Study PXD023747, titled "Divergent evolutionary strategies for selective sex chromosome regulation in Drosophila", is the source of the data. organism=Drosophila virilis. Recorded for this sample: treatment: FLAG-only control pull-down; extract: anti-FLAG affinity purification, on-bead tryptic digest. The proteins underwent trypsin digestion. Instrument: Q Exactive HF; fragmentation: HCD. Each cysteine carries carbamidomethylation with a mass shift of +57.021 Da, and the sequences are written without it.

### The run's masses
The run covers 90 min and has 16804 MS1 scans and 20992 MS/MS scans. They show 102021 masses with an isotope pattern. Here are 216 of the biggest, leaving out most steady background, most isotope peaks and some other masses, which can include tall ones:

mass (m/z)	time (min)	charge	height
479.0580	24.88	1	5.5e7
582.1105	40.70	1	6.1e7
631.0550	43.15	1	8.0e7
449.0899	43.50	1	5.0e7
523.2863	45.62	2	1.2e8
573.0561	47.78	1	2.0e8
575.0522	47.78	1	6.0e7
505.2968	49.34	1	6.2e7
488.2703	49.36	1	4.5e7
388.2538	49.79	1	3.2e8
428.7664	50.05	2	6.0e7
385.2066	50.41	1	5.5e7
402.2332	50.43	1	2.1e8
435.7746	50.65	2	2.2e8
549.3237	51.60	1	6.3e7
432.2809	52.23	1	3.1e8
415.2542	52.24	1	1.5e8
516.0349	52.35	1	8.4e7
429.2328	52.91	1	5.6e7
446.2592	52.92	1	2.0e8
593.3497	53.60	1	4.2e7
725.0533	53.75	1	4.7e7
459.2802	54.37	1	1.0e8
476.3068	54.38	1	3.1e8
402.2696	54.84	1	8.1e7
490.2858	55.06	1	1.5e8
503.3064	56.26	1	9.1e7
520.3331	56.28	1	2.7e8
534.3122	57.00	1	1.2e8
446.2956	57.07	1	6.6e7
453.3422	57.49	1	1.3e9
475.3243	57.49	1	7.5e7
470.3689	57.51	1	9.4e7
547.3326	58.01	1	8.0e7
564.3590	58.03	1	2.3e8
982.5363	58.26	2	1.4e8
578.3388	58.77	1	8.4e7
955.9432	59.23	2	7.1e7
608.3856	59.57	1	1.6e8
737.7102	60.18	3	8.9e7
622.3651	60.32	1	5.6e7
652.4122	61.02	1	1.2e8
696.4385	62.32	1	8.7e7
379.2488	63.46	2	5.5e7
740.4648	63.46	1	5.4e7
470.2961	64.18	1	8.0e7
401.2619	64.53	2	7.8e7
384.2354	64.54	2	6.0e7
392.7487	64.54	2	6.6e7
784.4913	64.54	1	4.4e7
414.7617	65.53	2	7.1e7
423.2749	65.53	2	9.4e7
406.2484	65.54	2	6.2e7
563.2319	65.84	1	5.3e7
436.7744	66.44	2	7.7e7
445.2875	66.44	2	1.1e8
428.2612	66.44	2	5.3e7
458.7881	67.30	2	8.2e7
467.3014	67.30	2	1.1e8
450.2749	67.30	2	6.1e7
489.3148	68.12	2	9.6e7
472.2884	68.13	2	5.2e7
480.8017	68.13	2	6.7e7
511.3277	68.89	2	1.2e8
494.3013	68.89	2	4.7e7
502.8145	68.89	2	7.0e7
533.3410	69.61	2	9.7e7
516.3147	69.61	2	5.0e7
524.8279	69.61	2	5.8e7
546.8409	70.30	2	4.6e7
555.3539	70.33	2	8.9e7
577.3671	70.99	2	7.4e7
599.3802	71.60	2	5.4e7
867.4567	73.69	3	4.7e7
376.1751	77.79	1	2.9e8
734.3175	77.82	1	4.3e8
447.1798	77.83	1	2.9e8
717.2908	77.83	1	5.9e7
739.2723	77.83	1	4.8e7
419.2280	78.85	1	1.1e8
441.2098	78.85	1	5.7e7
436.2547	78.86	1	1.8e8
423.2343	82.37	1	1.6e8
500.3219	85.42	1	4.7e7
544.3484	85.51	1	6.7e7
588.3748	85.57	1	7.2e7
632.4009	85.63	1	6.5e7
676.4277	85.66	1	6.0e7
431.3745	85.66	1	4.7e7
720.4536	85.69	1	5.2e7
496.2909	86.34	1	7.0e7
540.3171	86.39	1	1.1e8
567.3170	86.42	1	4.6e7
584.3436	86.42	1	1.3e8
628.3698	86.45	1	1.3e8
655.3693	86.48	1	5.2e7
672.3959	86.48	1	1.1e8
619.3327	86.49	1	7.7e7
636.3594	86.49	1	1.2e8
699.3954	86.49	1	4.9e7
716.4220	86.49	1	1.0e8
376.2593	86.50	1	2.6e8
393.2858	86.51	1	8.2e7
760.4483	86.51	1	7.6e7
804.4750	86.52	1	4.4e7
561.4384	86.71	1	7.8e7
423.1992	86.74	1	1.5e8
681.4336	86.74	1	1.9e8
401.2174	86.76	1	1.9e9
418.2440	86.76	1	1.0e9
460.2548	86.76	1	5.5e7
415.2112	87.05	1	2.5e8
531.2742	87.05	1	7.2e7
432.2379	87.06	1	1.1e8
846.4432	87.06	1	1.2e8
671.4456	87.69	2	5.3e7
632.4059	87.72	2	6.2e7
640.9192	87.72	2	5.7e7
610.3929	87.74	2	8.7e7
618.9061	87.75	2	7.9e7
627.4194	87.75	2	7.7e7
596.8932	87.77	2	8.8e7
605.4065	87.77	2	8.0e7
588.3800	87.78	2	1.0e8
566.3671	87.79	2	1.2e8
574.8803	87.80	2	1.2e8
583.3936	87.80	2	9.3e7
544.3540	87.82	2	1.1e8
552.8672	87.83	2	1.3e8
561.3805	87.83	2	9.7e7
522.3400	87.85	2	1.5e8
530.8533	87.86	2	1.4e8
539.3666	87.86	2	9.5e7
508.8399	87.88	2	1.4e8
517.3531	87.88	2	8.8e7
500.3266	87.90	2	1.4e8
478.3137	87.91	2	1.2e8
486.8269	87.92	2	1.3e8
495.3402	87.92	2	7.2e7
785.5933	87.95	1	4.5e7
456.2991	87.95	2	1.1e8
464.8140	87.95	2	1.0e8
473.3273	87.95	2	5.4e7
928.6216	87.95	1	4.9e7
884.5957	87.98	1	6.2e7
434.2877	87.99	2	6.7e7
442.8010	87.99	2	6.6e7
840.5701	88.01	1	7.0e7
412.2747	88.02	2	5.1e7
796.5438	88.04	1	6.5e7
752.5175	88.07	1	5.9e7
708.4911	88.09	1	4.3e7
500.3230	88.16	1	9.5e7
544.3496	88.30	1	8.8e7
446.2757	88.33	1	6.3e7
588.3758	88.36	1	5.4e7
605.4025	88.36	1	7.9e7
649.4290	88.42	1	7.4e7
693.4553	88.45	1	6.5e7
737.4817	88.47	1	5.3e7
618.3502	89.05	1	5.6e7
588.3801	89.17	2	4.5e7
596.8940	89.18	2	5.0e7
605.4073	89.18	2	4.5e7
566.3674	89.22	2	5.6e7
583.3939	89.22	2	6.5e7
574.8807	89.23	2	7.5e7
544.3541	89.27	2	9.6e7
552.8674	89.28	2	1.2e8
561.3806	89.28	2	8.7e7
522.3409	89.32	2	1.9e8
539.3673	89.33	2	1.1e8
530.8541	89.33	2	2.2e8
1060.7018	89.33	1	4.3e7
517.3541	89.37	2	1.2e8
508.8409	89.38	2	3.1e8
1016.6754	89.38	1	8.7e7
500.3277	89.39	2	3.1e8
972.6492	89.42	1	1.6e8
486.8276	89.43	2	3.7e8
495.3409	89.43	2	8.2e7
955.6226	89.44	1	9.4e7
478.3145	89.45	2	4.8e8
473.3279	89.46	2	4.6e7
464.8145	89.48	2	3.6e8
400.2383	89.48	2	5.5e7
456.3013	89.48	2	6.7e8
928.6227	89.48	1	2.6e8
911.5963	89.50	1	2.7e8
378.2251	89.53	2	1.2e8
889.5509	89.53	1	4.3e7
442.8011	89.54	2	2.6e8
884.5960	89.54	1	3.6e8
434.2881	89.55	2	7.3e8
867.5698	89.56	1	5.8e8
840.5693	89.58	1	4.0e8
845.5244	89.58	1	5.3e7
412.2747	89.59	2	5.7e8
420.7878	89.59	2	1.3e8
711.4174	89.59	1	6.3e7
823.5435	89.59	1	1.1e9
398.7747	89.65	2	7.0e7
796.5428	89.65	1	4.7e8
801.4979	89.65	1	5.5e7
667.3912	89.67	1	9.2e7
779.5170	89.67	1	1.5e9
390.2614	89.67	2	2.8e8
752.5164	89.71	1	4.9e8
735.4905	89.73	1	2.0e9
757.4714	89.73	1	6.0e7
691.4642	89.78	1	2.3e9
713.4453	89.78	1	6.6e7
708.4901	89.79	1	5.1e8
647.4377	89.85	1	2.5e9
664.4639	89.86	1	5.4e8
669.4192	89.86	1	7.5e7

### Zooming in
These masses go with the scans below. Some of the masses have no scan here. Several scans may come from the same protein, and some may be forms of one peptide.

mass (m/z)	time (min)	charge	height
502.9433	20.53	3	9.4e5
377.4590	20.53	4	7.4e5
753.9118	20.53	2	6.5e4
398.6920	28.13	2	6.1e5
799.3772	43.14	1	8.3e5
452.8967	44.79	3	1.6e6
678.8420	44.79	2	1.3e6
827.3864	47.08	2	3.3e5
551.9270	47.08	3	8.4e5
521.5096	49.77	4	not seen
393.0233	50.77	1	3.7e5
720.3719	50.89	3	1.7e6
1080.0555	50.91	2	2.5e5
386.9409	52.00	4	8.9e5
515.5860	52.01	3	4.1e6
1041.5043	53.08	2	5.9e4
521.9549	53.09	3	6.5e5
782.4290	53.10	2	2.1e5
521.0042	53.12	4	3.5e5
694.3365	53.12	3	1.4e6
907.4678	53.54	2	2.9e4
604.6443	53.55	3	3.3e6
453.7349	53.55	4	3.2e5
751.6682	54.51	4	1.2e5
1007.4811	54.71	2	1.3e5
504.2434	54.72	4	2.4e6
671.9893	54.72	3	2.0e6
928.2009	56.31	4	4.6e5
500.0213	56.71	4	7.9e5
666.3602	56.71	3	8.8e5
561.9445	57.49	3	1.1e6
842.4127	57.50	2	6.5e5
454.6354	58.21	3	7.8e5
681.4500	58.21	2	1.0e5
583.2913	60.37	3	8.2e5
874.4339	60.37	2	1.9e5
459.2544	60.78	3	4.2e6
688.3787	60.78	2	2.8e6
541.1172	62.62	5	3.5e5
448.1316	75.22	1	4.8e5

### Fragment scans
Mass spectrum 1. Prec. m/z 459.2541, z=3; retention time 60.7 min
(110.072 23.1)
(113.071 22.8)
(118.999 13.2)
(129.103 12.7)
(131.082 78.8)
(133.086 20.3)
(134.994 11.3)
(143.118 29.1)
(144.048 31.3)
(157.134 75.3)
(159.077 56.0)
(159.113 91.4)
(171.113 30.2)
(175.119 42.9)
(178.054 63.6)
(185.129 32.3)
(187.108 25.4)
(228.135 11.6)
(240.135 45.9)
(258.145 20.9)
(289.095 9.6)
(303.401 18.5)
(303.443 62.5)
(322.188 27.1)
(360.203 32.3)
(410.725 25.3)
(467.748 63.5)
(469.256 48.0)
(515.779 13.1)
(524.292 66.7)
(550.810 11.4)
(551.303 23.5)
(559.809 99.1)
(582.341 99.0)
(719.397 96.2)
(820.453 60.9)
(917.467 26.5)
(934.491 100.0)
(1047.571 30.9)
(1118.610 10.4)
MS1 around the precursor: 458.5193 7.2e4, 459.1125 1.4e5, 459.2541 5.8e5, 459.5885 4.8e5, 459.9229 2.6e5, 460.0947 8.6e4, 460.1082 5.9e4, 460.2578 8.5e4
Leading candidate: ASVALNTHLFFR (almost certain, 99%)
From: Exosome complex exonuclease RRP44 (Dvir\GJ23805, B4LXN5)
Annotation:
y1 175.119
y2 322.188
y3 469.256
y4 582.341
y5 719.397
y5^2+ 360.203
y6 820.453
y6^2+ 410.725
y7 934.491
y7^2+ 467.748
y8 1047.571
y8^2+ 524.292
y9 1118.610
y9^2+ 559.809
b2 159.077
b3 258.145
y7-17 917.467
y8-17^2+ 515.779
y9-18^2+ 550.810
b3-18 240.135
a2 131.082
internal VA-28 143.118
internal AL-28 157.134
internal SV-28 159.113
internal VA 171.113
internal AL 185.129
internal SV 187.108
internal LN 228.135
Imm-H 110.072

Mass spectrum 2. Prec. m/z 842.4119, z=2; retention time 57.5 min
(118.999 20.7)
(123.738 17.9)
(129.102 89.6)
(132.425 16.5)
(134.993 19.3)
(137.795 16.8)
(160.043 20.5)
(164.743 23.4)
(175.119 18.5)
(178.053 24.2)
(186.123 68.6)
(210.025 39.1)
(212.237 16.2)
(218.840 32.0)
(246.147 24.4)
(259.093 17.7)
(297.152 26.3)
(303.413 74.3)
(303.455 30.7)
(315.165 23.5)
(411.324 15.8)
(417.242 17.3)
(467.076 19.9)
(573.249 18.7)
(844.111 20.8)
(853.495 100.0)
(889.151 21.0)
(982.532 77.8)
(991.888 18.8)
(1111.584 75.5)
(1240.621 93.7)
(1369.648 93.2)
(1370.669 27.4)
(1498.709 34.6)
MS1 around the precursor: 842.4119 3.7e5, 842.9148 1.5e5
Leading candidate: GKEEEEEGYVLFVR (almost certain, 99%)
From: Exosome complex exonuclease RRP44 (Dvir\GJ23805, B4LXN5)
Annotation:
y1 175.119
y7 853.495
y8 982.532
y9 1111.584
y10 1240.621
y11 1369.648
y12 1498.709
b2 186.123
b3 315.165
b5 573.249
b3-18 297.152
internal EE 259.093

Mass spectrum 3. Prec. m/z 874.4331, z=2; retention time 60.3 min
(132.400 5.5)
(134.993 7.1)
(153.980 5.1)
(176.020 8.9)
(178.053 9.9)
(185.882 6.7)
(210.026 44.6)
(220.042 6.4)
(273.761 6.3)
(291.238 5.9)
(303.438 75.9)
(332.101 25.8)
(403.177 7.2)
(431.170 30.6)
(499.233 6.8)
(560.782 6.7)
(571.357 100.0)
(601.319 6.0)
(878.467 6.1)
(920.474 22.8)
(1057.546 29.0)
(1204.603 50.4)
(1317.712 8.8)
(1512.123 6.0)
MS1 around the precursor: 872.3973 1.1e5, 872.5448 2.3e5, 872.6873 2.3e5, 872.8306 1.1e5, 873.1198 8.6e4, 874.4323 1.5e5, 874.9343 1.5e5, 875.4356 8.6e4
Leading candidate: CGNVIFHSFDPVTVR (highly likely, 90%)
From: Exosome complex exonuclease RRP44 (Dvir\GJ23805, B4LXN5)
Annotation:
y5 571.357
y8 920.474
y9 1057.546
y10 1204.603
y11 1317.712
b3 332.101
b4 431.170
a4 403.177

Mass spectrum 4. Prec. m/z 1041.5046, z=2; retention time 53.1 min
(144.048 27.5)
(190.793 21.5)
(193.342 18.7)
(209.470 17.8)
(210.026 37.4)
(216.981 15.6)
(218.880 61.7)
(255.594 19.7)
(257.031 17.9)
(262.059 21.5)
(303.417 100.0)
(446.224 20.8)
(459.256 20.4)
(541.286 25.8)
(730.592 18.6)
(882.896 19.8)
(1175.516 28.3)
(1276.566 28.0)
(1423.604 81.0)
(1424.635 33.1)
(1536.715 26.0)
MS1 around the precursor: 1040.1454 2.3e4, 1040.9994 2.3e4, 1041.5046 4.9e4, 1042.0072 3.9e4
Leading candidate: TKSEVIFTFNEEDHTQR with an M+1 precursor (highly likely, 90%)
From: Exosome complex exonuclease RRP44 (Dvir\GJ23805, B4LXN5)
Annotation:
y4 541.286
y9 1175.516
y10 1276.566
y11 1423.604
y12 1536.715
y14^2+ 882.896
b4 446.224

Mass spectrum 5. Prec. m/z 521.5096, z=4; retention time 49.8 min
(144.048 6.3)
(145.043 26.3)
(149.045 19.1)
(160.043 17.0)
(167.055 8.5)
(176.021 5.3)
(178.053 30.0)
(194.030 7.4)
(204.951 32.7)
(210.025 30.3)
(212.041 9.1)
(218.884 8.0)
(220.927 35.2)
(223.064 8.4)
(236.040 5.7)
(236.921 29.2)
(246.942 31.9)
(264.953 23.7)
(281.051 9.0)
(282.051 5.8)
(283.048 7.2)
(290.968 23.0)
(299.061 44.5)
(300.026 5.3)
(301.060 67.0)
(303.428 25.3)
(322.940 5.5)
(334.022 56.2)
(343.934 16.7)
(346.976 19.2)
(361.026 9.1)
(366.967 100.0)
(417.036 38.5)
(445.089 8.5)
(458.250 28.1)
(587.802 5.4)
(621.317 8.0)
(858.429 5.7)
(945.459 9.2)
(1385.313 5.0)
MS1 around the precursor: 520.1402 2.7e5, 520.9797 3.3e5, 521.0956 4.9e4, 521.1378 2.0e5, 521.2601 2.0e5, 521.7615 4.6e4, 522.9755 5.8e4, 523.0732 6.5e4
Leading candidate: RFPGYSAETKSFNADVHR with an M+1 precursor (more likely than not, 80%)
From: Large ribosomal subunit protein uL18 (Dvir\GJ15046, A0A0Q9WH39), if the peptide is right
Annotation:
y7 858.429
y8 945.459
y10^2+ 587.802
b4 458.250
b5 621.317

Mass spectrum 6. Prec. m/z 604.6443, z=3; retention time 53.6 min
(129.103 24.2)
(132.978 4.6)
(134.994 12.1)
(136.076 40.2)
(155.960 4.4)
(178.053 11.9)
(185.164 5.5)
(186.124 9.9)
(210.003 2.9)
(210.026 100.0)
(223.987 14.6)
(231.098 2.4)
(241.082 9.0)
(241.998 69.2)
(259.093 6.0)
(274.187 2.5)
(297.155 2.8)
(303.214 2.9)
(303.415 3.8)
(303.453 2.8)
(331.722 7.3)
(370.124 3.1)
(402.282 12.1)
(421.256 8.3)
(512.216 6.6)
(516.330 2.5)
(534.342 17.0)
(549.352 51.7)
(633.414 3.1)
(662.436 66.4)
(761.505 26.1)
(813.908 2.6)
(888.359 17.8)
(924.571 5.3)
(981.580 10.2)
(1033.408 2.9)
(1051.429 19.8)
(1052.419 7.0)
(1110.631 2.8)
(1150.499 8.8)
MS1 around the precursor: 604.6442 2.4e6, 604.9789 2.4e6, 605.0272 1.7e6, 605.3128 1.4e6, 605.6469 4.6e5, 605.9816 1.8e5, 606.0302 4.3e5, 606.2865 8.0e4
Relative to scan 2, this peptide measures about 128.10 Da heavier. Recurring here: that scan's b2. Shifted by that mass: that scan's y1 to 303.214 (y2 here), y7 to 981.580 (y8 here), y8 to 1110.631 (y9 here).
Leading candidate: GKEEEEEGYVLFVRK (almost certain, 99%)
From: Exosome complex exonuclease RRP44 (Dvir\GJ23805, B4LXN5)
Annotation:
y2 303.214
y3 402.282
y4 549.352
y5 662.436
y5^2+ 331.722
y6 761.505
y7 924.571
y8 981.580
y9 1110.631
y13^2+ 813.908
b2 186.124
b8 888.359
b9 1051.429
b10 1150.499
y1-18 129.103
b3-18 297.155
b9-18 1033.408
internal EE-28 231.098
internal EE-18 241.082
internal EE 259.093
internal LFVR 516.330
Imm-Y 136.076

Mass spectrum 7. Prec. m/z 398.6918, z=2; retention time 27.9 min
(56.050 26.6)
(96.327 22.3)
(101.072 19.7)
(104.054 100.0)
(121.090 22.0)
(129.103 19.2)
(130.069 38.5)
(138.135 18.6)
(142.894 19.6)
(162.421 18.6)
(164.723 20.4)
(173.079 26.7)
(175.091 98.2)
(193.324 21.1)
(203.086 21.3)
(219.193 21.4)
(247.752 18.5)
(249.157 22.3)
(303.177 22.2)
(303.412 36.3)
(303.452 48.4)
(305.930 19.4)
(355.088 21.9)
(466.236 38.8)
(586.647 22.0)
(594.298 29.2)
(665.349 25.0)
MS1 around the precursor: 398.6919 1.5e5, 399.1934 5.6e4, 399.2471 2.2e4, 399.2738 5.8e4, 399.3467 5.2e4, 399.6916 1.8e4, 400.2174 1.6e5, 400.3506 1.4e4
Leading candidate: MAQYAGR (highly likely, 95%)
From: Exosome complex exonuclease RRP44 (Dvir\GJ23805, B4LXN5)
Annotation:
y3 303.177
y4 466.236
y5 594.298
y6 665.349
b2 203.086
a2 175.091
Imm-Q 101.072
Imm-M 104.054

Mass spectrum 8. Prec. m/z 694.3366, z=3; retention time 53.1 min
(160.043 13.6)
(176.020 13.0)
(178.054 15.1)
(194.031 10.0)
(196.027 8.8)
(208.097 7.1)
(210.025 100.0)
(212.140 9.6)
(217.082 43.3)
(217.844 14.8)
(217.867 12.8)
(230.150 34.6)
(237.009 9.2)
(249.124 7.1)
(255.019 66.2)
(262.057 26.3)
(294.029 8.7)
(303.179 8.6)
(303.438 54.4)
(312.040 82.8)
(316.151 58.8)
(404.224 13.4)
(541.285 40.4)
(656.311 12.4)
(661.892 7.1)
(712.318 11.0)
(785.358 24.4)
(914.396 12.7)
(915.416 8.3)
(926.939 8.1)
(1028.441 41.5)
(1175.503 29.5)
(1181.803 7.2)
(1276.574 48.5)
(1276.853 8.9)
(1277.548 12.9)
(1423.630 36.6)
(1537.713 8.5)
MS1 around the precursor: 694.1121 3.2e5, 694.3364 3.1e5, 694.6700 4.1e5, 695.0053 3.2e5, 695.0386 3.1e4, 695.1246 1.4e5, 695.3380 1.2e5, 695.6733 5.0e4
Leading candidate: TKSEVIFTFNEEDHTQR (almost certain, 99%)
From: Exosome complex exonuclease RRP44 (Dvir\GJ23805, B4LXN5)
Annotation:
y2 303.179
y3 404.224
y4 541.285
y5 656.311
y6 785.358
y7 914.396
y8 1028.441
y9 1175.503
y10 1276.574
y11 1423.630
y11^2+ 712.318
b2 230.150
b2-18 212.140
internal SEV 316.151

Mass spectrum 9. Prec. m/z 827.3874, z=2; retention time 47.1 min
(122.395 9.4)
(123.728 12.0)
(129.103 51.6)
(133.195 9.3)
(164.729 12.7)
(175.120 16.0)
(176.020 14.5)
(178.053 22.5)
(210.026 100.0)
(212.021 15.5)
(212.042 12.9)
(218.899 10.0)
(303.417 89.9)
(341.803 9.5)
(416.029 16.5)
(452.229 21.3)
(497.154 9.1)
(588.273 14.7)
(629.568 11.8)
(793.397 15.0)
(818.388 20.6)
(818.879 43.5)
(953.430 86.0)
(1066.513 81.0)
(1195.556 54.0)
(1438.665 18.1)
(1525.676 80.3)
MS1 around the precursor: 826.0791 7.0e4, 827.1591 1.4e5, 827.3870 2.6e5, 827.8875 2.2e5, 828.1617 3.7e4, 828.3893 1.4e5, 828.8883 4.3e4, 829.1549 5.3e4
Leading candidate: KSNEELCNNLNYR (almost certain, 99%)
From: Exosome complex exonuclease RRP44 (Dvir\GJ23805, B4LXN5)
Annotation:
y1 175.120
y3 452.229
y6 793.397
y7 953.430
y8 1066.513
y9 1195.556
y12 1525.676
precursor-18^2+ 818.388
precursor-17^2+ 818.879

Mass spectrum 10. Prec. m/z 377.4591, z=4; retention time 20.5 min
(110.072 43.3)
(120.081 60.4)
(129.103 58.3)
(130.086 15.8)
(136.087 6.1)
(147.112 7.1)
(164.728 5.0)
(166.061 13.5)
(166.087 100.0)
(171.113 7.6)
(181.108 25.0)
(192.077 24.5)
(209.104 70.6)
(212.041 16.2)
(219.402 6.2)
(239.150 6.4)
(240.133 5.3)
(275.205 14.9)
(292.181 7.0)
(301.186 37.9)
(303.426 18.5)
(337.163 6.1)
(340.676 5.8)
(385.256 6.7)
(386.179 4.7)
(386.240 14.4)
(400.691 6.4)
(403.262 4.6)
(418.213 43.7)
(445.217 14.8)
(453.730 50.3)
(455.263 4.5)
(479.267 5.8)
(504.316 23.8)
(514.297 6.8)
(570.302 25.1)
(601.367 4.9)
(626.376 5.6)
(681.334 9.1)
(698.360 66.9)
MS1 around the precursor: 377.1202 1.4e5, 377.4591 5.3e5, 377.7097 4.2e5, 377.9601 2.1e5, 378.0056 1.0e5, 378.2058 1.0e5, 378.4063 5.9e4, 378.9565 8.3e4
Leading candidate: AHQAIRNDPTQKK (almost certain, 99%)
From: Large ribosomal subunit protein uL18 (Dvir\GJ15046, A0A0Q9WH39)
Annotation:
y1 147.112
y2 275.205
y3 403.262
y4 504.316
y5 601.367
y5^2+ 301.186
y12^3+ 479.267
b2 209.104
b3 337.163
b8^2+ 453.730
y1-18 129.103
y1-17 130.086
y3-18 385.256
y3-17 386.240
y5-18^2+ 292.181
b8-17^2+ 445.217
a2 181.108
internal RND 386.179
internal PTQK 455.263
Imm-H 110.072

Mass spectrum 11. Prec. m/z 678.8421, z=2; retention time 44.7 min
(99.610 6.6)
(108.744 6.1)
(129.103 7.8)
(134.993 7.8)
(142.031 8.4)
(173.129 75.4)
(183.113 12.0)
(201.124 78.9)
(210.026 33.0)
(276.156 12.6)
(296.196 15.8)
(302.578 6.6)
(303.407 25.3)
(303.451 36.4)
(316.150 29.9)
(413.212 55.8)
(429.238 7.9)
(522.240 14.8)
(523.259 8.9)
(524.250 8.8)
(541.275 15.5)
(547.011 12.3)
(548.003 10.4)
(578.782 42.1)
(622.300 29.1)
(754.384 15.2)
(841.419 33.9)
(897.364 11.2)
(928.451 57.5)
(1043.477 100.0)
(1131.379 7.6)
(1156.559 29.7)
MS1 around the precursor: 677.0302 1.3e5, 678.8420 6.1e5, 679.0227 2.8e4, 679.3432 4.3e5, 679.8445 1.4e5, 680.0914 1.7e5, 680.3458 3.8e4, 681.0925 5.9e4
Leading candidate: LSLDSSNVQHEK (almost certain, 99%)
From: Exosome complex exonuclease RRP44 (Dvir\GJ23805, B4LXN5)
Annotation:
y2 276.156
y3 413.212
y4 541.275
y6 754.384
y7 841.419
y8 928.451
y9 1043.477
y9^2+ 522.240
y10 1156.559
y10^2+ 578.782
y11^2+ 622.300
b2 201.124
b4 429.238
y1-18 129.103
y4-18 523.259
y4-17 524.250
b2-18 183.113
b3-18 296.196
a2 173.129
internal SLD 316.150

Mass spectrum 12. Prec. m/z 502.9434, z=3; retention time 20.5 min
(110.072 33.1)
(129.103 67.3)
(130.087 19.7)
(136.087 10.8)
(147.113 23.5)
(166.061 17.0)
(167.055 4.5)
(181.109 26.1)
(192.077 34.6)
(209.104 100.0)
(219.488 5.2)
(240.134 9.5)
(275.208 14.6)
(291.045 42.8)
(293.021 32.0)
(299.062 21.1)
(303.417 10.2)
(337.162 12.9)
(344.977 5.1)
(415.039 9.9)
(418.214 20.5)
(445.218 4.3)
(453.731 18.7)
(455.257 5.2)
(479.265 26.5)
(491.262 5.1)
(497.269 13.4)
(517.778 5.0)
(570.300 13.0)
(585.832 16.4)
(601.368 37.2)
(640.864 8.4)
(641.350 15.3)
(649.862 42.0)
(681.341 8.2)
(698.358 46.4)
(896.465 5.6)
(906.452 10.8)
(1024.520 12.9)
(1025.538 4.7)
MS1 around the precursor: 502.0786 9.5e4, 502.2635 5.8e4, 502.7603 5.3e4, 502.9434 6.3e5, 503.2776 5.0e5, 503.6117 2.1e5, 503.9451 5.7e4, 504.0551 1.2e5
The same neutral mass as scan 10, at another charge and at about the same time. The peaks in common include that scan's b2, b3, b8^2+, y1, y2, y5 and y12^3+.
Leading candidate: AHQAIRNDPTQKK (highly likely, 90%)
From: Large ribosomal subunit protein uL18 (Dvir\GJ15046, A0A0Q9WH39)
Annotation:
y1 147.113
y2 275.208
y5 601.368
y10^2+ 585.832
y11^2+ 649.862
y12^3+ 479.265
b2 209.104
b3 337.162
b8 906.452
b8^2+ 453.731
y1-18 129.103
y1-17 130.087
y11-17^2+ 641.350
b8-17^2+ 445.218
a2 181.109
precursor-17^3+ 497.269
Imm-H 110.072

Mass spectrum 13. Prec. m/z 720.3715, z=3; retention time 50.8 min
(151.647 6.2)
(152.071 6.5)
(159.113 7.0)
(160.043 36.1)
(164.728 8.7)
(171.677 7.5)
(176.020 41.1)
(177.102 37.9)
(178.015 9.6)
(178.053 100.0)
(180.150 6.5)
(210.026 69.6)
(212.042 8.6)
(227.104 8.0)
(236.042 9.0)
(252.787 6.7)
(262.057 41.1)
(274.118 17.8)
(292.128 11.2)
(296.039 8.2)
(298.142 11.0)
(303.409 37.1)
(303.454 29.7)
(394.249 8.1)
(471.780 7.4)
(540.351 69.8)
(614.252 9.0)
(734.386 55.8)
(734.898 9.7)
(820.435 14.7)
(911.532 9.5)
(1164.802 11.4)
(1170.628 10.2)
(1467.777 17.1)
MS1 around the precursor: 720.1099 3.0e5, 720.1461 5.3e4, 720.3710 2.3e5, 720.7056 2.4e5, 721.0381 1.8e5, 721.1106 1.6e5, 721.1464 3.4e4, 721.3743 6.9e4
Leading candidate: GFSVETAPEASTAATAQPPAKK (highly likely, 90%)
From: Exosome complex exonuclease RRP44 (Dvir\GJ23805, B4LXN5)
Annotation:
y5 540.351
y9 911.532
y12 1170.628
y15 1467.777
y15^2+ 734.386
y17^2+ 820.435
b3 292.128
b3-18 274.118
a2 177.102
internal APE 298.142

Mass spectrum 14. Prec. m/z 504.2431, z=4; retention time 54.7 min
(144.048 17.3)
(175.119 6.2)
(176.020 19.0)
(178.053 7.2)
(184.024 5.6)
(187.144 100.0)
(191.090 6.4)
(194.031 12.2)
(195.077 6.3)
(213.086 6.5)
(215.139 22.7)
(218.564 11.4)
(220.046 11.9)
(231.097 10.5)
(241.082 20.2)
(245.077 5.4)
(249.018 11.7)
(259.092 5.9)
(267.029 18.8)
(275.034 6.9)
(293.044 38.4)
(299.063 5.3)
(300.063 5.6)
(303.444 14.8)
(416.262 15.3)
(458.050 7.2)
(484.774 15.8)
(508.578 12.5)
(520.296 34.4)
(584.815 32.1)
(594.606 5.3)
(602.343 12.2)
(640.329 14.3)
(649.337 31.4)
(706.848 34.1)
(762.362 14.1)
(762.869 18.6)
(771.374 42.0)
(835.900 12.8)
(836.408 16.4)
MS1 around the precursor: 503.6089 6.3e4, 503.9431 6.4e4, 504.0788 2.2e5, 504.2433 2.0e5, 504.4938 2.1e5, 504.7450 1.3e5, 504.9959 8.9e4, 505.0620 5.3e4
Leading candidate: TLEEEDEEAFKRQFSR (almost certain, 99%)
From: Large ribosomal subunit protein uL18 (Dvir\GJ15046, A0A0Q9WH39)
Annotation:
y1 175.119
y7^2+ 484.774
y8^2+ 520.296
y9^2+ 584.815
y10^2+ 649.337
y11^2+ 706.848
y12^2+ 771.374
y13^2+ 835.900
b2 215.139
y10-18^2+ 640.329
y12-18^2+ 762.362
a2 187.144
internal EE-28 231.097
internal EE-18 241.082
internal ED 245.077
internal EE 259.092
y12-18^2+ iso1 762.869
y13^2+ iso1 836.408

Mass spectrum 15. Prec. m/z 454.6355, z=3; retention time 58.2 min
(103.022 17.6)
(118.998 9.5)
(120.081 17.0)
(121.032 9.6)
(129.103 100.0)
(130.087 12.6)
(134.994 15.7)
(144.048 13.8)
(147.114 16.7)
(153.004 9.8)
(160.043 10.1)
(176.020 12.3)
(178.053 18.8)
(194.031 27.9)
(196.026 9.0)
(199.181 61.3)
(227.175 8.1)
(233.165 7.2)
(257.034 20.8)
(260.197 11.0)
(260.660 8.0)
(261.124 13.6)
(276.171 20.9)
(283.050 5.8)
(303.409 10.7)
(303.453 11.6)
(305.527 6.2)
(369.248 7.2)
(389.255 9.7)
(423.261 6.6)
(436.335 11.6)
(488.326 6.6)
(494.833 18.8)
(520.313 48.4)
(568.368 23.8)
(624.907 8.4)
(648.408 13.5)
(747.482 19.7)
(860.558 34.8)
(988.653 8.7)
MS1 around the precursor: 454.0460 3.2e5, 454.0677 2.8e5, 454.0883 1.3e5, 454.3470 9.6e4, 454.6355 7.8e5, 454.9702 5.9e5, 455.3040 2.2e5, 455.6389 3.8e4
Leading candidate: LIFKLVKPYIK (almost certain, 99%)
From: Exosome complex exonuclease RRP44 (Dvir\GJ23805, B4LXN5)
Annotation:
y1 147.114
y2 260.197
y3 423.261
y4 520.313
y4^2+ 260.660
y5 648.408
y6 747.482
y7 860.558
y8 988.653
y8^2+ 494.833
y9^2+ 568.368
y10^2+ 624.907
b2 227.175
y1-18 129.103
y1-17 130.087
a2 199.181
internal PY 261.124
internal FK 276.171
internal IFK 389.255
internal FKLV 488.326
Imm-F 120.081

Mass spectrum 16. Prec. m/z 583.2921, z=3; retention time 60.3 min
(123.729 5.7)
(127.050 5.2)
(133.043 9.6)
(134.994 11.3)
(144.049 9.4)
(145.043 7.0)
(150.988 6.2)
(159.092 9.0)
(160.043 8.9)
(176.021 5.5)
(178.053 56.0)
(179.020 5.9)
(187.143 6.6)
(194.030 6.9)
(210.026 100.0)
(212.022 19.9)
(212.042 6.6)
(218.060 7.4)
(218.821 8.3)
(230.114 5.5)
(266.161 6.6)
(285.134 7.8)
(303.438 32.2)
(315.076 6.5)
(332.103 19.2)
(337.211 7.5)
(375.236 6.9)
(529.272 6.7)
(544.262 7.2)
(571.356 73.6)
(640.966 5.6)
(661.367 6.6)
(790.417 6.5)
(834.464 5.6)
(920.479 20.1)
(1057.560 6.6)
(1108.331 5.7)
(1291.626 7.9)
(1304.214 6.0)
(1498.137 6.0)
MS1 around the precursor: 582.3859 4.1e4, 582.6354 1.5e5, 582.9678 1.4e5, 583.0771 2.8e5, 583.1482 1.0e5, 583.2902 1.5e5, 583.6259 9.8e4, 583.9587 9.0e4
The same neutral mass as scan 3, in a different charge state and at about the same time. Recurring here: that scan's b3, y5, y8 and y9.
Leading candidate: CGNVIFHSFDPVTVR (almost certain, 99%)
From: Exosome complex exonuclease RRP44 (Dvir\GJ23805, B4LXN5)
Annotation:
y3 375.236
y5 571.356
y8 920.479
y9 1057.560
y9^2+ 529.272
b2 218.060
b3 332.103
b5 544.262
b3-17 315.076
a1 133.043

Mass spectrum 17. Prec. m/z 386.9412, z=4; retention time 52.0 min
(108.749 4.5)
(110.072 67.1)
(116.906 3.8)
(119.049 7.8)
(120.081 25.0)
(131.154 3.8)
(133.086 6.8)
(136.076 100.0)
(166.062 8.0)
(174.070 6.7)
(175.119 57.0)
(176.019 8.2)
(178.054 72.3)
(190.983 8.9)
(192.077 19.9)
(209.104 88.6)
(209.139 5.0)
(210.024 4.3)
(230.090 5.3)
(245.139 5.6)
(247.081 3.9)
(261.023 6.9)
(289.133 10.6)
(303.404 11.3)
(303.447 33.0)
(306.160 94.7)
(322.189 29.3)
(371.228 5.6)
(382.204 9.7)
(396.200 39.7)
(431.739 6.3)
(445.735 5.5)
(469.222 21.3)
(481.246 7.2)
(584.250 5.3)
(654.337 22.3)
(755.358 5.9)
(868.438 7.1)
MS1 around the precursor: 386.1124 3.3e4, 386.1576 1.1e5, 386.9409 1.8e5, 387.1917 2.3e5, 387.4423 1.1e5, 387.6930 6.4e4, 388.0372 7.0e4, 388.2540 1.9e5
Leading candidate: AHIFGQHVADYMR (almost certain, 99%)
From: Large ribosomal subunit protein uL18 (Dvir\GJ15046, A0A0Q9WH39)
Annotation:
y1 175.119
y2 306.160
y3 469.222
y4 584.250
b2 209.104
b3 322.189
b6 654.337
b7^2+ 396.200
b8^2+ 445.735
y2-17 289.133
Imm-H 110.072
Imm-F 120.081
Imm-Y 136.076

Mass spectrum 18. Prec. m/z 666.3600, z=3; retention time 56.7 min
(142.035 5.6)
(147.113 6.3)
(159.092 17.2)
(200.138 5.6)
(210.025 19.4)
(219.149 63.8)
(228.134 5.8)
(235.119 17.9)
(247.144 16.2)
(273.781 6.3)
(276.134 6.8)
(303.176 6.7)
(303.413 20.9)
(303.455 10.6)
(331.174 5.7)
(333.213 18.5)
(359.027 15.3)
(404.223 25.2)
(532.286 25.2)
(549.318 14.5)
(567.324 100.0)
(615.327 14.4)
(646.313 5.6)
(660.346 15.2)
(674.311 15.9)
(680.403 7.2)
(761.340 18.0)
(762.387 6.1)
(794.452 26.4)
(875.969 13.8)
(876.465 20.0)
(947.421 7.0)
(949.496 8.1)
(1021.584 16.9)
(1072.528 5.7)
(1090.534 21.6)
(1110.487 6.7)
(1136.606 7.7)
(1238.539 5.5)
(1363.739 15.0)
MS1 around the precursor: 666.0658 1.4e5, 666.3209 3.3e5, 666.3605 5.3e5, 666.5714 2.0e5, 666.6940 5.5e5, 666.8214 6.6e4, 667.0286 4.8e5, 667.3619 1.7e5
Leading candidate: VFGAMKGAVDGGLNIPHSVK (almost certain, 99%)
From: Large ribosomal subunit protein uL18 (Dvir\GJ15046, A0A0Q9WH39)
Annotation:
y1 147.113
y3 333.213
y5 567.324
y6 680.403
y7 794.452
y10 1021.584
y11 1136.606
y14 1363.739
y18^2+ 875.969
y19^2+ 949.496
b2 247.144
b8 762.387
b12 1090.534
y5-18 549.318
b12-18 1072.528
a2 219.149
precursor-18^3+ 660.346
internal LN-28 200.138
internal LN 228.134
internal PH 235.119
internal FGA 276.134
y18^2+ iso1 876.465

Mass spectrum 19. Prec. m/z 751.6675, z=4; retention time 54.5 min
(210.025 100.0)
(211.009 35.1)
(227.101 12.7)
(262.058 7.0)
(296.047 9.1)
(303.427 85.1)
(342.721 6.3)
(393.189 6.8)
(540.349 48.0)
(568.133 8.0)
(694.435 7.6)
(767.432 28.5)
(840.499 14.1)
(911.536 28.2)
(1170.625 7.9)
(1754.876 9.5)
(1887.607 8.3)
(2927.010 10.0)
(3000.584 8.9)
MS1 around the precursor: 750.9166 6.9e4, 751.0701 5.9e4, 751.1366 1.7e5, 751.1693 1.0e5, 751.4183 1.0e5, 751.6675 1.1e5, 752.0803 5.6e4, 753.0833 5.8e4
Leading candidate: LVKPYIKGFSVETAPEASTAATAQPPAKK with an M+3 precursor (about even, 60%)
From: Exosome complex exonuclease RRP44 (Dvir\GJ23805, B4LXN5), if the peptide is right
Annotation:
y5 540.349
y8 840.499
y9 911.536
y12 1170.625
b14^2+ 767.432

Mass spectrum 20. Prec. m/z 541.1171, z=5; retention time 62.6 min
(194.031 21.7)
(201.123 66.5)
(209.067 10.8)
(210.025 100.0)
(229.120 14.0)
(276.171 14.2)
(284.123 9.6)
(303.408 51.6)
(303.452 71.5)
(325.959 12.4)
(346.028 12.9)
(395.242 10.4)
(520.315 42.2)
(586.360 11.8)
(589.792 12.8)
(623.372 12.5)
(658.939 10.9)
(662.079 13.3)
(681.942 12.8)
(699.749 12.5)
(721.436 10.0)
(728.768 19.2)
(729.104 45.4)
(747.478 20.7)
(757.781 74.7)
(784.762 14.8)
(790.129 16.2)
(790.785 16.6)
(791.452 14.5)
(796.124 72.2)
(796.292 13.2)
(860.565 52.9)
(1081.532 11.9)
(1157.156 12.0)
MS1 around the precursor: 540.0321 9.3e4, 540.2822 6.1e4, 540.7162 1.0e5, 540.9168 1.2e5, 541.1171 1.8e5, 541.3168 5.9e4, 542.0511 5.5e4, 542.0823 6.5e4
Leading candidate: LSLDSSNVQHEKLIFKLVKPYIK with an M+2 precursor (highly likely, 90%)
From: Exosome complex exonuclease RRP44 (Dvir\GJ23805, B4LXN5)
Annotation:
y4 520.315
y6 747.478
y7 860.565
y18^3+ 728.768
y19^3+ 757.781
y20^3+ 796.124
b2 201.123
b10 1081.532
internal LD 229.120
internal FK 276.171
y18^3+ iso1 729.104

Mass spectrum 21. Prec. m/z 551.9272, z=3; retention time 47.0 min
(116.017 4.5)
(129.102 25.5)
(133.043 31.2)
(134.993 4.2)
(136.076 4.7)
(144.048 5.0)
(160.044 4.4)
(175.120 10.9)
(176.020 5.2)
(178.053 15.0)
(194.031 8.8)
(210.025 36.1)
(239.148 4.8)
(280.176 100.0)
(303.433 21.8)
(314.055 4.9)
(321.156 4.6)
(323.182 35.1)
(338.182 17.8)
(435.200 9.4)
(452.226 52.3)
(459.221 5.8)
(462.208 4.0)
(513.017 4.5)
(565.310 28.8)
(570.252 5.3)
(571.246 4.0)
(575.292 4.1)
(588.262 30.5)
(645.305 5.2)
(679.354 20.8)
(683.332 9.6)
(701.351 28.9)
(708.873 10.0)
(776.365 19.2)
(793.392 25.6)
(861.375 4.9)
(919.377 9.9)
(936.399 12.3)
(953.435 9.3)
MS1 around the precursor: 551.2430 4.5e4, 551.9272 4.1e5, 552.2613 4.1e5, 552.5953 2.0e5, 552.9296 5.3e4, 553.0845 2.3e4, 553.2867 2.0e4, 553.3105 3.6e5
Same neutral mass as scan 9, in a different charge state and at about the same time. The peaks in common include scan 9's y1, y3, y6 and y7.
Leading candidate: KSNEELCNNLNYR (almost certain, 99%)
From: Exosome complex exonuclease RRP44 (Dvir\GJ23805, B4LXN5)
Annotation:
y1 175.120
y2 338.182
y3 452.226
y4 565.310
y5 679.354
y6 793.392
y7 953.435
b4 459.221
b5 588.262
b6 701.351
b7 861.375
y2-17 321.156
y3-17 435.200
y6-17 776.365
y7-17 936.399
b5-18 570.252
b5-17 571.246
b6-18 683.332
Imm-C(cam) 133.043
Imm-Y 136.076

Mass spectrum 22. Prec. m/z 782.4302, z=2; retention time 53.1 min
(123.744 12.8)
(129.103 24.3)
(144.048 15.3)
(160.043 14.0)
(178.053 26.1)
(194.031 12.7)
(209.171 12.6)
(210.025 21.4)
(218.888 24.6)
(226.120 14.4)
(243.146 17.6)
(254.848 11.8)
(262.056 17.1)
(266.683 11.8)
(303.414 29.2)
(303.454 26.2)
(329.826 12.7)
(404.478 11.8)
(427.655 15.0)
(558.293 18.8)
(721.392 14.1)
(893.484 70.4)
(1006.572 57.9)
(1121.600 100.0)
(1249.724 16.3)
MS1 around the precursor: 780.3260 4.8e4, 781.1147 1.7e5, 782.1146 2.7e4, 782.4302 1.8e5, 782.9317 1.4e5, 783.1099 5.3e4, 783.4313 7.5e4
Leading candidate: LSNKDITAQIAYAR (highly likely, 90%)
From: Large ribosomal subunit protein uL18 (Dvir\GJ15046, A0A0Q9WH39)
Annotation:
y6 721.392
y8 893.484
y9 1006.572
y10 1121.600
b5 558.293
internal NK 243.146

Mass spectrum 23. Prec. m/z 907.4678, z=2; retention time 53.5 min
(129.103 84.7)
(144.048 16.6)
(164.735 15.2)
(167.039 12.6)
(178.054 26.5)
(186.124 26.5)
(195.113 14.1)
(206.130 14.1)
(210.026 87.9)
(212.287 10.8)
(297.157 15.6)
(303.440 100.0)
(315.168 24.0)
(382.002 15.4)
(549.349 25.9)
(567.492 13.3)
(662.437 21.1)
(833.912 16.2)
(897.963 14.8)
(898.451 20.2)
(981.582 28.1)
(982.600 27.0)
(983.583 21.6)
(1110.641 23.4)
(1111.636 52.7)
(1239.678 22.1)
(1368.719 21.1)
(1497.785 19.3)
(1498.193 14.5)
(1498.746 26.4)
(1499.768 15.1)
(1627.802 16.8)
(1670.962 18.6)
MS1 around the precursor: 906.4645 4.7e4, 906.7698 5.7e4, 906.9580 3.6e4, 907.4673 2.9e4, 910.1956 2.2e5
Leading candidate: GKEEEEEGYVLFVRK with an M+2 precursor (almost certain, 99%)
From: Exosome complex exonuclease RRP44 (Dvir\GJ23805, B4LXN5)
Annotation:
y4 549.349
y5 662.437
y8 981.582
y9 1110.641
y10 1239.678
y11 1368.719
b2 186.124
b3 315.168
y1-18 129.103
b3-18 297.157
precursor-17^2+ 897.963
y9 iso1 1111.636

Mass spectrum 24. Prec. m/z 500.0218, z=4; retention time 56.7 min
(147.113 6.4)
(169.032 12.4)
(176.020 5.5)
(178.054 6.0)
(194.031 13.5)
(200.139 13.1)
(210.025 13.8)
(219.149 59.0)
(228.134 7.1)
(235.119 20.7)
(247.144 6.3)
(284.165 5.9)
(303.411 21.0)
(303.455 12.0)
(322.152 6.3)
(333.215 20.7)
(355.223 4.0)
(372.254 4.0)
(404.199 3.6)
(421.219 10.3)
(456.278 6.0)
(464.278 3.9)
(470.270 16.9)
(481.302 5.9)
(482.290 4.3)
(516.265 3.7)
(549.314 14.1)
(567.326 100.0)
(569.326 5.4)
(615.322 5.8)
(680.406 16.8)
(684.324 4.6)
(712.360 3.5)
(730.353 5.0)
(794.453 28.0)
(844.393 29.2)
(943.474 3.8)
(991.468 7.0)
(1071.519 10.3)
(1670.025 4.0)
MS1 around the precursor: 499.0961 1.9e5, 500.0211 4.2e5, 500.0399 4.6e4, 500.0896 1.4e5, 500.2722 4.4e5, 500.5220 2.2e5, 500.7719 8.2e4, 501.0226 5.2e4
Same neutral mass as scan 18, at another charge and at about the same time. The peaks in common include that scan's b2, y1, y3, y5, y6 and y7.
Leading candidate: VFGAMKGAVDGGLNIPHSVK (highly likely, 90%)
From: Large ribosomal subunit protein uL18 (Dvir\GJ15046, A0A0Q9WH39)
Annotation:
y1 147.113
y3 333.215
y4 470.270
y5 567.326
y5^2+ 284.165
y6 680.406
y7 794.453
b2 247.144
y5-18 549.314
a2 219.149
internal LN-28 200.139
internal LN 228.134
internal PH 235.119
internal PHS 322.152
internal PHSV 421.219

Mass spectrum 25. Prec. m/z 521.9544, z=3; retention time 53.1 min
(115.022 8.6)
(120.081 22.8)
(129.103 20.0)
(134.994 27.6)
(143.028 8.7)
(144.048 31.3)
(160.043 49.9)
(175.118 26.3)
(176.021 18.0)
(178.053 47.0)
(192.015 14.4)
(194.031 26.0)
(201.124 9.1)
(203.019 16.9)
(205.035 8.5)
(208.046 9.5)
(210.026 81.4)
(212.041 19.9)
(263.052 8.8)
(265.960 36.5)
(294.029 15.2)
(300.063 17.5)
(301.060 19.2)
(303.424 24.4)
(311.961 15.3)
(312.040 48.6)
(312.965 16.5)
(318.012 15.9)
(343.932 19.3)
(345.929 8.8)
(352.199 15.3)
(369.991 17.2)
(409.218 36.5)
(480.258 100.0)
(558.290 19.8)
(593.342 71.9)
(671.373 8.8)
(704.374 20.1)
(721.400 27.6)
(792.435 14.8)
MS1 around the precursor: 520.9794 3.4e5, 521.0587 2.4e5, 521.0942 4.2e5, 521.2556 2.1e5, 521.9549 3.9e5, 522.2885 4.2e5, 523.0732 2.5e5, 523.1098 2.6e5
Leading candidate: LSNKDITAQIAYAR (almost certain, 99%)
From: Large ribosomal subunit protein uL18 (Dvir\GJ15046, A0A0Q9WH39)
Annotation:
y1 175.118
y3 409.218
y4 480.258
y5 593.342
y6 721.400
y7 792.435
b2 201.124
b5 558.290
b6 671.373
y6-17 704.374

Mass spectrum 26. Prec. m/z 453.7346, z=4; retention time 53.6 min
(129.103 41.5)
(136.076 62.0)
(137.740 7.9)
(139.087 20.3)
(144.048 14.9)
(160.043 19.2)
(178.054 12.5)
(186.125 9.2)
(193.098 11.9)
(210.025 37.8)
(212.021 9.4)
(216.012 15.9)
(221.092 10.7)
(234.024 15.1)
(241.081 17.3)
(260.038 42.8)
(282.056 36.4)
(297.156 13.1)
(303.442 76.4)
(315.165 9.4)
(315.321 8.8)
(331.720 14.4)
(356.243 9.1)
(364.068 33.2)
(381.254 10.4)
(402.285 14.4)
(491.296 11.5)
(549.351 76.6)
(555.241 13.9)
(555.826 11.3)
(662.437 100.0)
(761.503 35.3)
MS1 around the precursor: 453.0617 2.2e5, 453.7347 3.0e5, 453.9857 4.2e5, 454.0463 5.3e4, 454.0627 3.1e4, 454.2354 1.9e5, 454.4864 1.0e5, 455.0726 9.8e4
Same neutral mass as scan 6, in a different charge state and at about the same time. Recurring here: scan 6's b2, y3, y4, y5, y5^2+ and y6.
Leading candidate: GKEEEEEGYVLFVRK (almost certain, 99%)
From: Exosome complex exonuclease RRP44 (Dvir\GJ23805, B4LXN5)
Annotation:
y3 402.285
y4 549.351
y5 662.437
y5^2+ 331.720
y6 761.503
y6^2+ 381.254
y8^2+ 491.296
y9^2+ 555.826
b2 186.125
b3 315.165
y1-18 129.103
b3-18 297.156
b5-18 555.241
internal GY-28 193.098
internal GY 221.092
Imm-Y 136.076

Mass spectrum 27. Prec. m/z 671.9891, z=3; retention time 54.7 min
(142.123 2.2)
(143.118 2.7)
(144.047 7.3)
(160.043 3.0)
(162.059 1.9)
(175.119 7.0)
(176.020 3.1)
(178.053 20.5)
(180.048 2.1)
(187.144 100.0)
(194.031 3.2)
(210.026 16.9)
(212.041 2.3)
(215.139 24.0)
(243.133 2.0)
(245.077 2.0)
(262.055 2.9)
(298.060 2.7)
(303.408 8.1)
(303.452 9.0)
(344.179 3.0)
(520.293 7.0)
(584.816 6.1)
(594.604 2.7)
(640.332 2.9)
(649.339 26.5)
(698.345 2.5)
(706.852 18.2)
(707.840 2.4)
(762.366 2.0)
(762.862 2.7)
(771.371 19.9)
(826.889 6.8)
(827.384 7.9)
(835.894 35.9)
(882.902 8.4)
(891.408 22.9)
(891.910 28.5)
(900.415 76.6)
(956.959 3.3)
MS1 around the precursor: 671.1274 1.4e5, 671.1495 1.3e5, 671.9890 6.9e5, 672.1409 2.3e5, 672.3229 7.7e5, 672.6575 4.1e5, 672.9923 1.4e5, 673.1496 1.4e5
The same neutral mass as scan 14, at another charge and at about the same time. The peaks in common include scan 14's b2, y1, y8^2+, y9^2+, y10^2+, y11^2+, y12^2+ and y13^2+.
Leading candidate: TLEEEDEEAFKRQFSR (almost certain, 99%)
From: Large ribosomal subunit protein uL18 (Dvir\GJ15046, A0A0Q9WH39)
Annotation:
y1 175.119
y8^2+ 520.293
y9^2+ 584.816
y10^2+ 649.339
y11^2+ 706.852
y12^2+ 771.371
y13^2+ 835.894
y14^2+ 900.415
y15^2+ 956.959
b2 215.139
b3 344.179
y10-18^2+ 640.332
y12-18^2+ 762.366
y12-17^2+ 762.862
y13-18^2+ 826.889
y13-17^2+ 827.384
y14-18^2+ 891.408
y14-17^2+ 891.910
a2 187.144
internal LE 243.133
internal ED 245.077

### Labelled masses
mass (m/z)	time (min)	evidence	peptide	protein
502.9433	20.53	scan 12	AHQAIRNDPTQKK	Large ribosomal subunit protein uL18 (A0A0Q9WH39)
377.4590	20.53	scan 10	AHQAIRNDPTQKK	Large ribosomal subunit protein uL18 (A0A0Q9WH39)
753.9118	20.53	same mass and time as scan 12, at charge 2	AHQAIRNDPTQKK	Large ribosomal subunit protein uL18 (A0A0Q9WH39)
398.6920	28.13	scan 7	MAQYAGR	Exosome complex exonuclease RRP44 (B4LXN5)
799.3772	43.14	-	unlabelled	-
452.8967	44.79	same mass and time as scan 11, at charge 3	LSLDSSNVQHEK	Exosome complex exonuclease RRP44 (B4LXN5)
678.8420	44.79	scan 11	LSLDSSNVQHEK	Exosome complex exonuclease RRP44 (B4LXN5)
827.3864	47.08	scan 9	KSNEELCNNLNYR	Exosome complex exonuclease RRP44 (B4LXN5)
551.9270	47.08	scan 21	KSNEELCNNLNYR	Exosome complex exonuclease RRP44 (B4LXN5)
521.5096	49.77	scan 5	RFPGYSAETKSFNADVHR with an M+1 precursor (uncertain)	Large ribosomal subunit protein uL18 (A0A0Q9WH39), if the peptide is right
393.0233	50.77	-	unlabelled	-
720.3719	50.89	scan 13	GFSVETAPEASTAATAQPPAKK	Exosome complex exonuclease RRP44 (B4LXN5)
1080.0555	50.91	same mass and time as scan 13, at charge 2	GFSVETAPEASTAATAQPPAKK	Exosome complex exonuclease RRP44 (B4LXN5)
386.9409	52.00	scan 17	AHIFGQHVADYMR	Large ribosomal subunit protein uL18 (A0A0Q9WH39)
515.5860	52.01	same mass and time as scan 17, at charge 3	AHIFGQHVADYMR	Large ribosomal subunit protein uL18 (A0A0Q9WH39)
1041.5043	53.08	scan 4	TKSEVIFTFNEEDHTQR with an M+1 precursor	Exosome complex exonuclease RRP44 (B4LXN5)
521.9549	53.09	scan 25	LSNKDITAQIAYAR	Large ribosomal subunit protein uL18 (A0A0Q9WH39)
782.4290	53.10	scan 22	LSNKDITAQIAYAR	Large ribosomal subunit protein uL18 (A0A0Q9WH39)
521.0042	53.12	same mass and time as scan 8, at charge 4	TKSEVIFTFNEEDHTQR	Exosome complex exonuclease RRP44 (B4LXN5)
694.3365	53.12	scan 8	TKSEVIFTFNEEDHTQR	Exosome complex exonuclease RRP44 (B4LXN5)
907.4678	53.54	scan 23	GKEEEEEGYVLFVRK with an M+2 precursor	Exosome complex exonuclease RRP44 (B4LXN5)
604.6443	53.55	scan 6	GKEEEEEGYVLFVRK	Exosome complex exonuclease RRP44 (B4LXN5)
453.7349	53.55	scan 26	GKEEEEEGYVLFVRK	Exosome complex exonuclease RRP44 (B4LXN5)
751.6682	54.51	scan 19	LVKPYIKGFSVETAPEASTAATAQPPAKK with an M+3 precursor (uncertain)	Exosome complex exonuclease RRP44 (B4LXN5), if the peptide is right
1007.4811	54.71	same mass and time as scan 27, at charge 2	TLEEEDEEAFKRQFSR	Large ribosomal subunit protein uL18 (A0A0Q9WH39)
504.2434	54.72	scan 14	TLEEEDEEAFKRQFSR	Large ribosomal subunit protein uL18 (A0A0Q9WH39)
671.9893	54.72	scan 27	TLEEEDEEAFKRQFSR	Large ribosomal subunit protein uL18 (A0A0Q9WH39)
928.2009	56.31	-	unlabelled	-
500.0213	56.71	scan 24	VFGAMKGAVDGGLNIPHSVK	Large ribosomal subunit protein uL18 (A0A0Q9WH39)
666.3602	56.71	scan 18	VFGAMKGAVDGGLNIPHSVK	Large ribosomal subunit protein uL18 (A0A0Q9WH39)
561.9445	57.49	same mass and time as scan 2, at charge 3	GKEEEEEGYVLFVR	Exosome complex exonuclease RRP44 (B4LXN5)
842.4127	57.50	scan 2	GKEEEEEGYVLFVR	Exosome complex exonuclease RRP44 (B4LXN5)
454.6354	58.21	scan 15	LIFKLVKPYIK	Exosome complex exonuclease RRP44 (B4LXN5)
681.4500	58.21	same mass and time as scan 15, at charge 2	LIFKLVKPYIK	Exosome complex exonuclease RRP44 (B4LXN5)
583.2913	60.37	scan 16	CGNVIFHSFDPVTVR	Exosome complex exonuclease RRP44 (B4LXN5)
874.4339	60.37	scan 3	CGNVIFHSFDPVTVR	Exosome complex exonuclease RRP44 (B4LXN5)
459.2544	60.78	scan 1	ASVALNTHLFFR	Exosome complex exonuclease RRP44 (B4LXN5)
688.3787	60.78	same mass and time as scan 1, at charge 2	ASVALNTHLFFR	Exosome complex exonuclease RRP44 (B4LXN5)
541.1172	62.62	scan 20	LSLDSSNVQHEKLIFKLVKPYIK with an M+2 precursor	Exosome complex exonuclease RRP44 (B4LXN5)
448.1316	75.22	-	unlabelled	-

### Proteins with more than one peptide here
- Scans 1, 2, 3, 4, 6, 7, 8, 9, 11, 13, 15, 16, 20, 21, 23 and 26: 11 peptides of Exosome complex exonuclease RRP44 (Dvir\GJ23805, B4LXN5). These scans cover residues 816-828, 831-864 and 895-971 of its 979 residues. Scan 19 may belong here too.
- Scans 10, 12, 14, 17, 18, 22, 24, 25 and 27: 5 peptides of Large ribosomal subunit protein uL18 (Dvir\GJ15046, A0A0Q9WH39). These scans cover residues 55-68, 159-178, 197-225 and 243-255 of its 299 residues. Scan 5 may belong here too.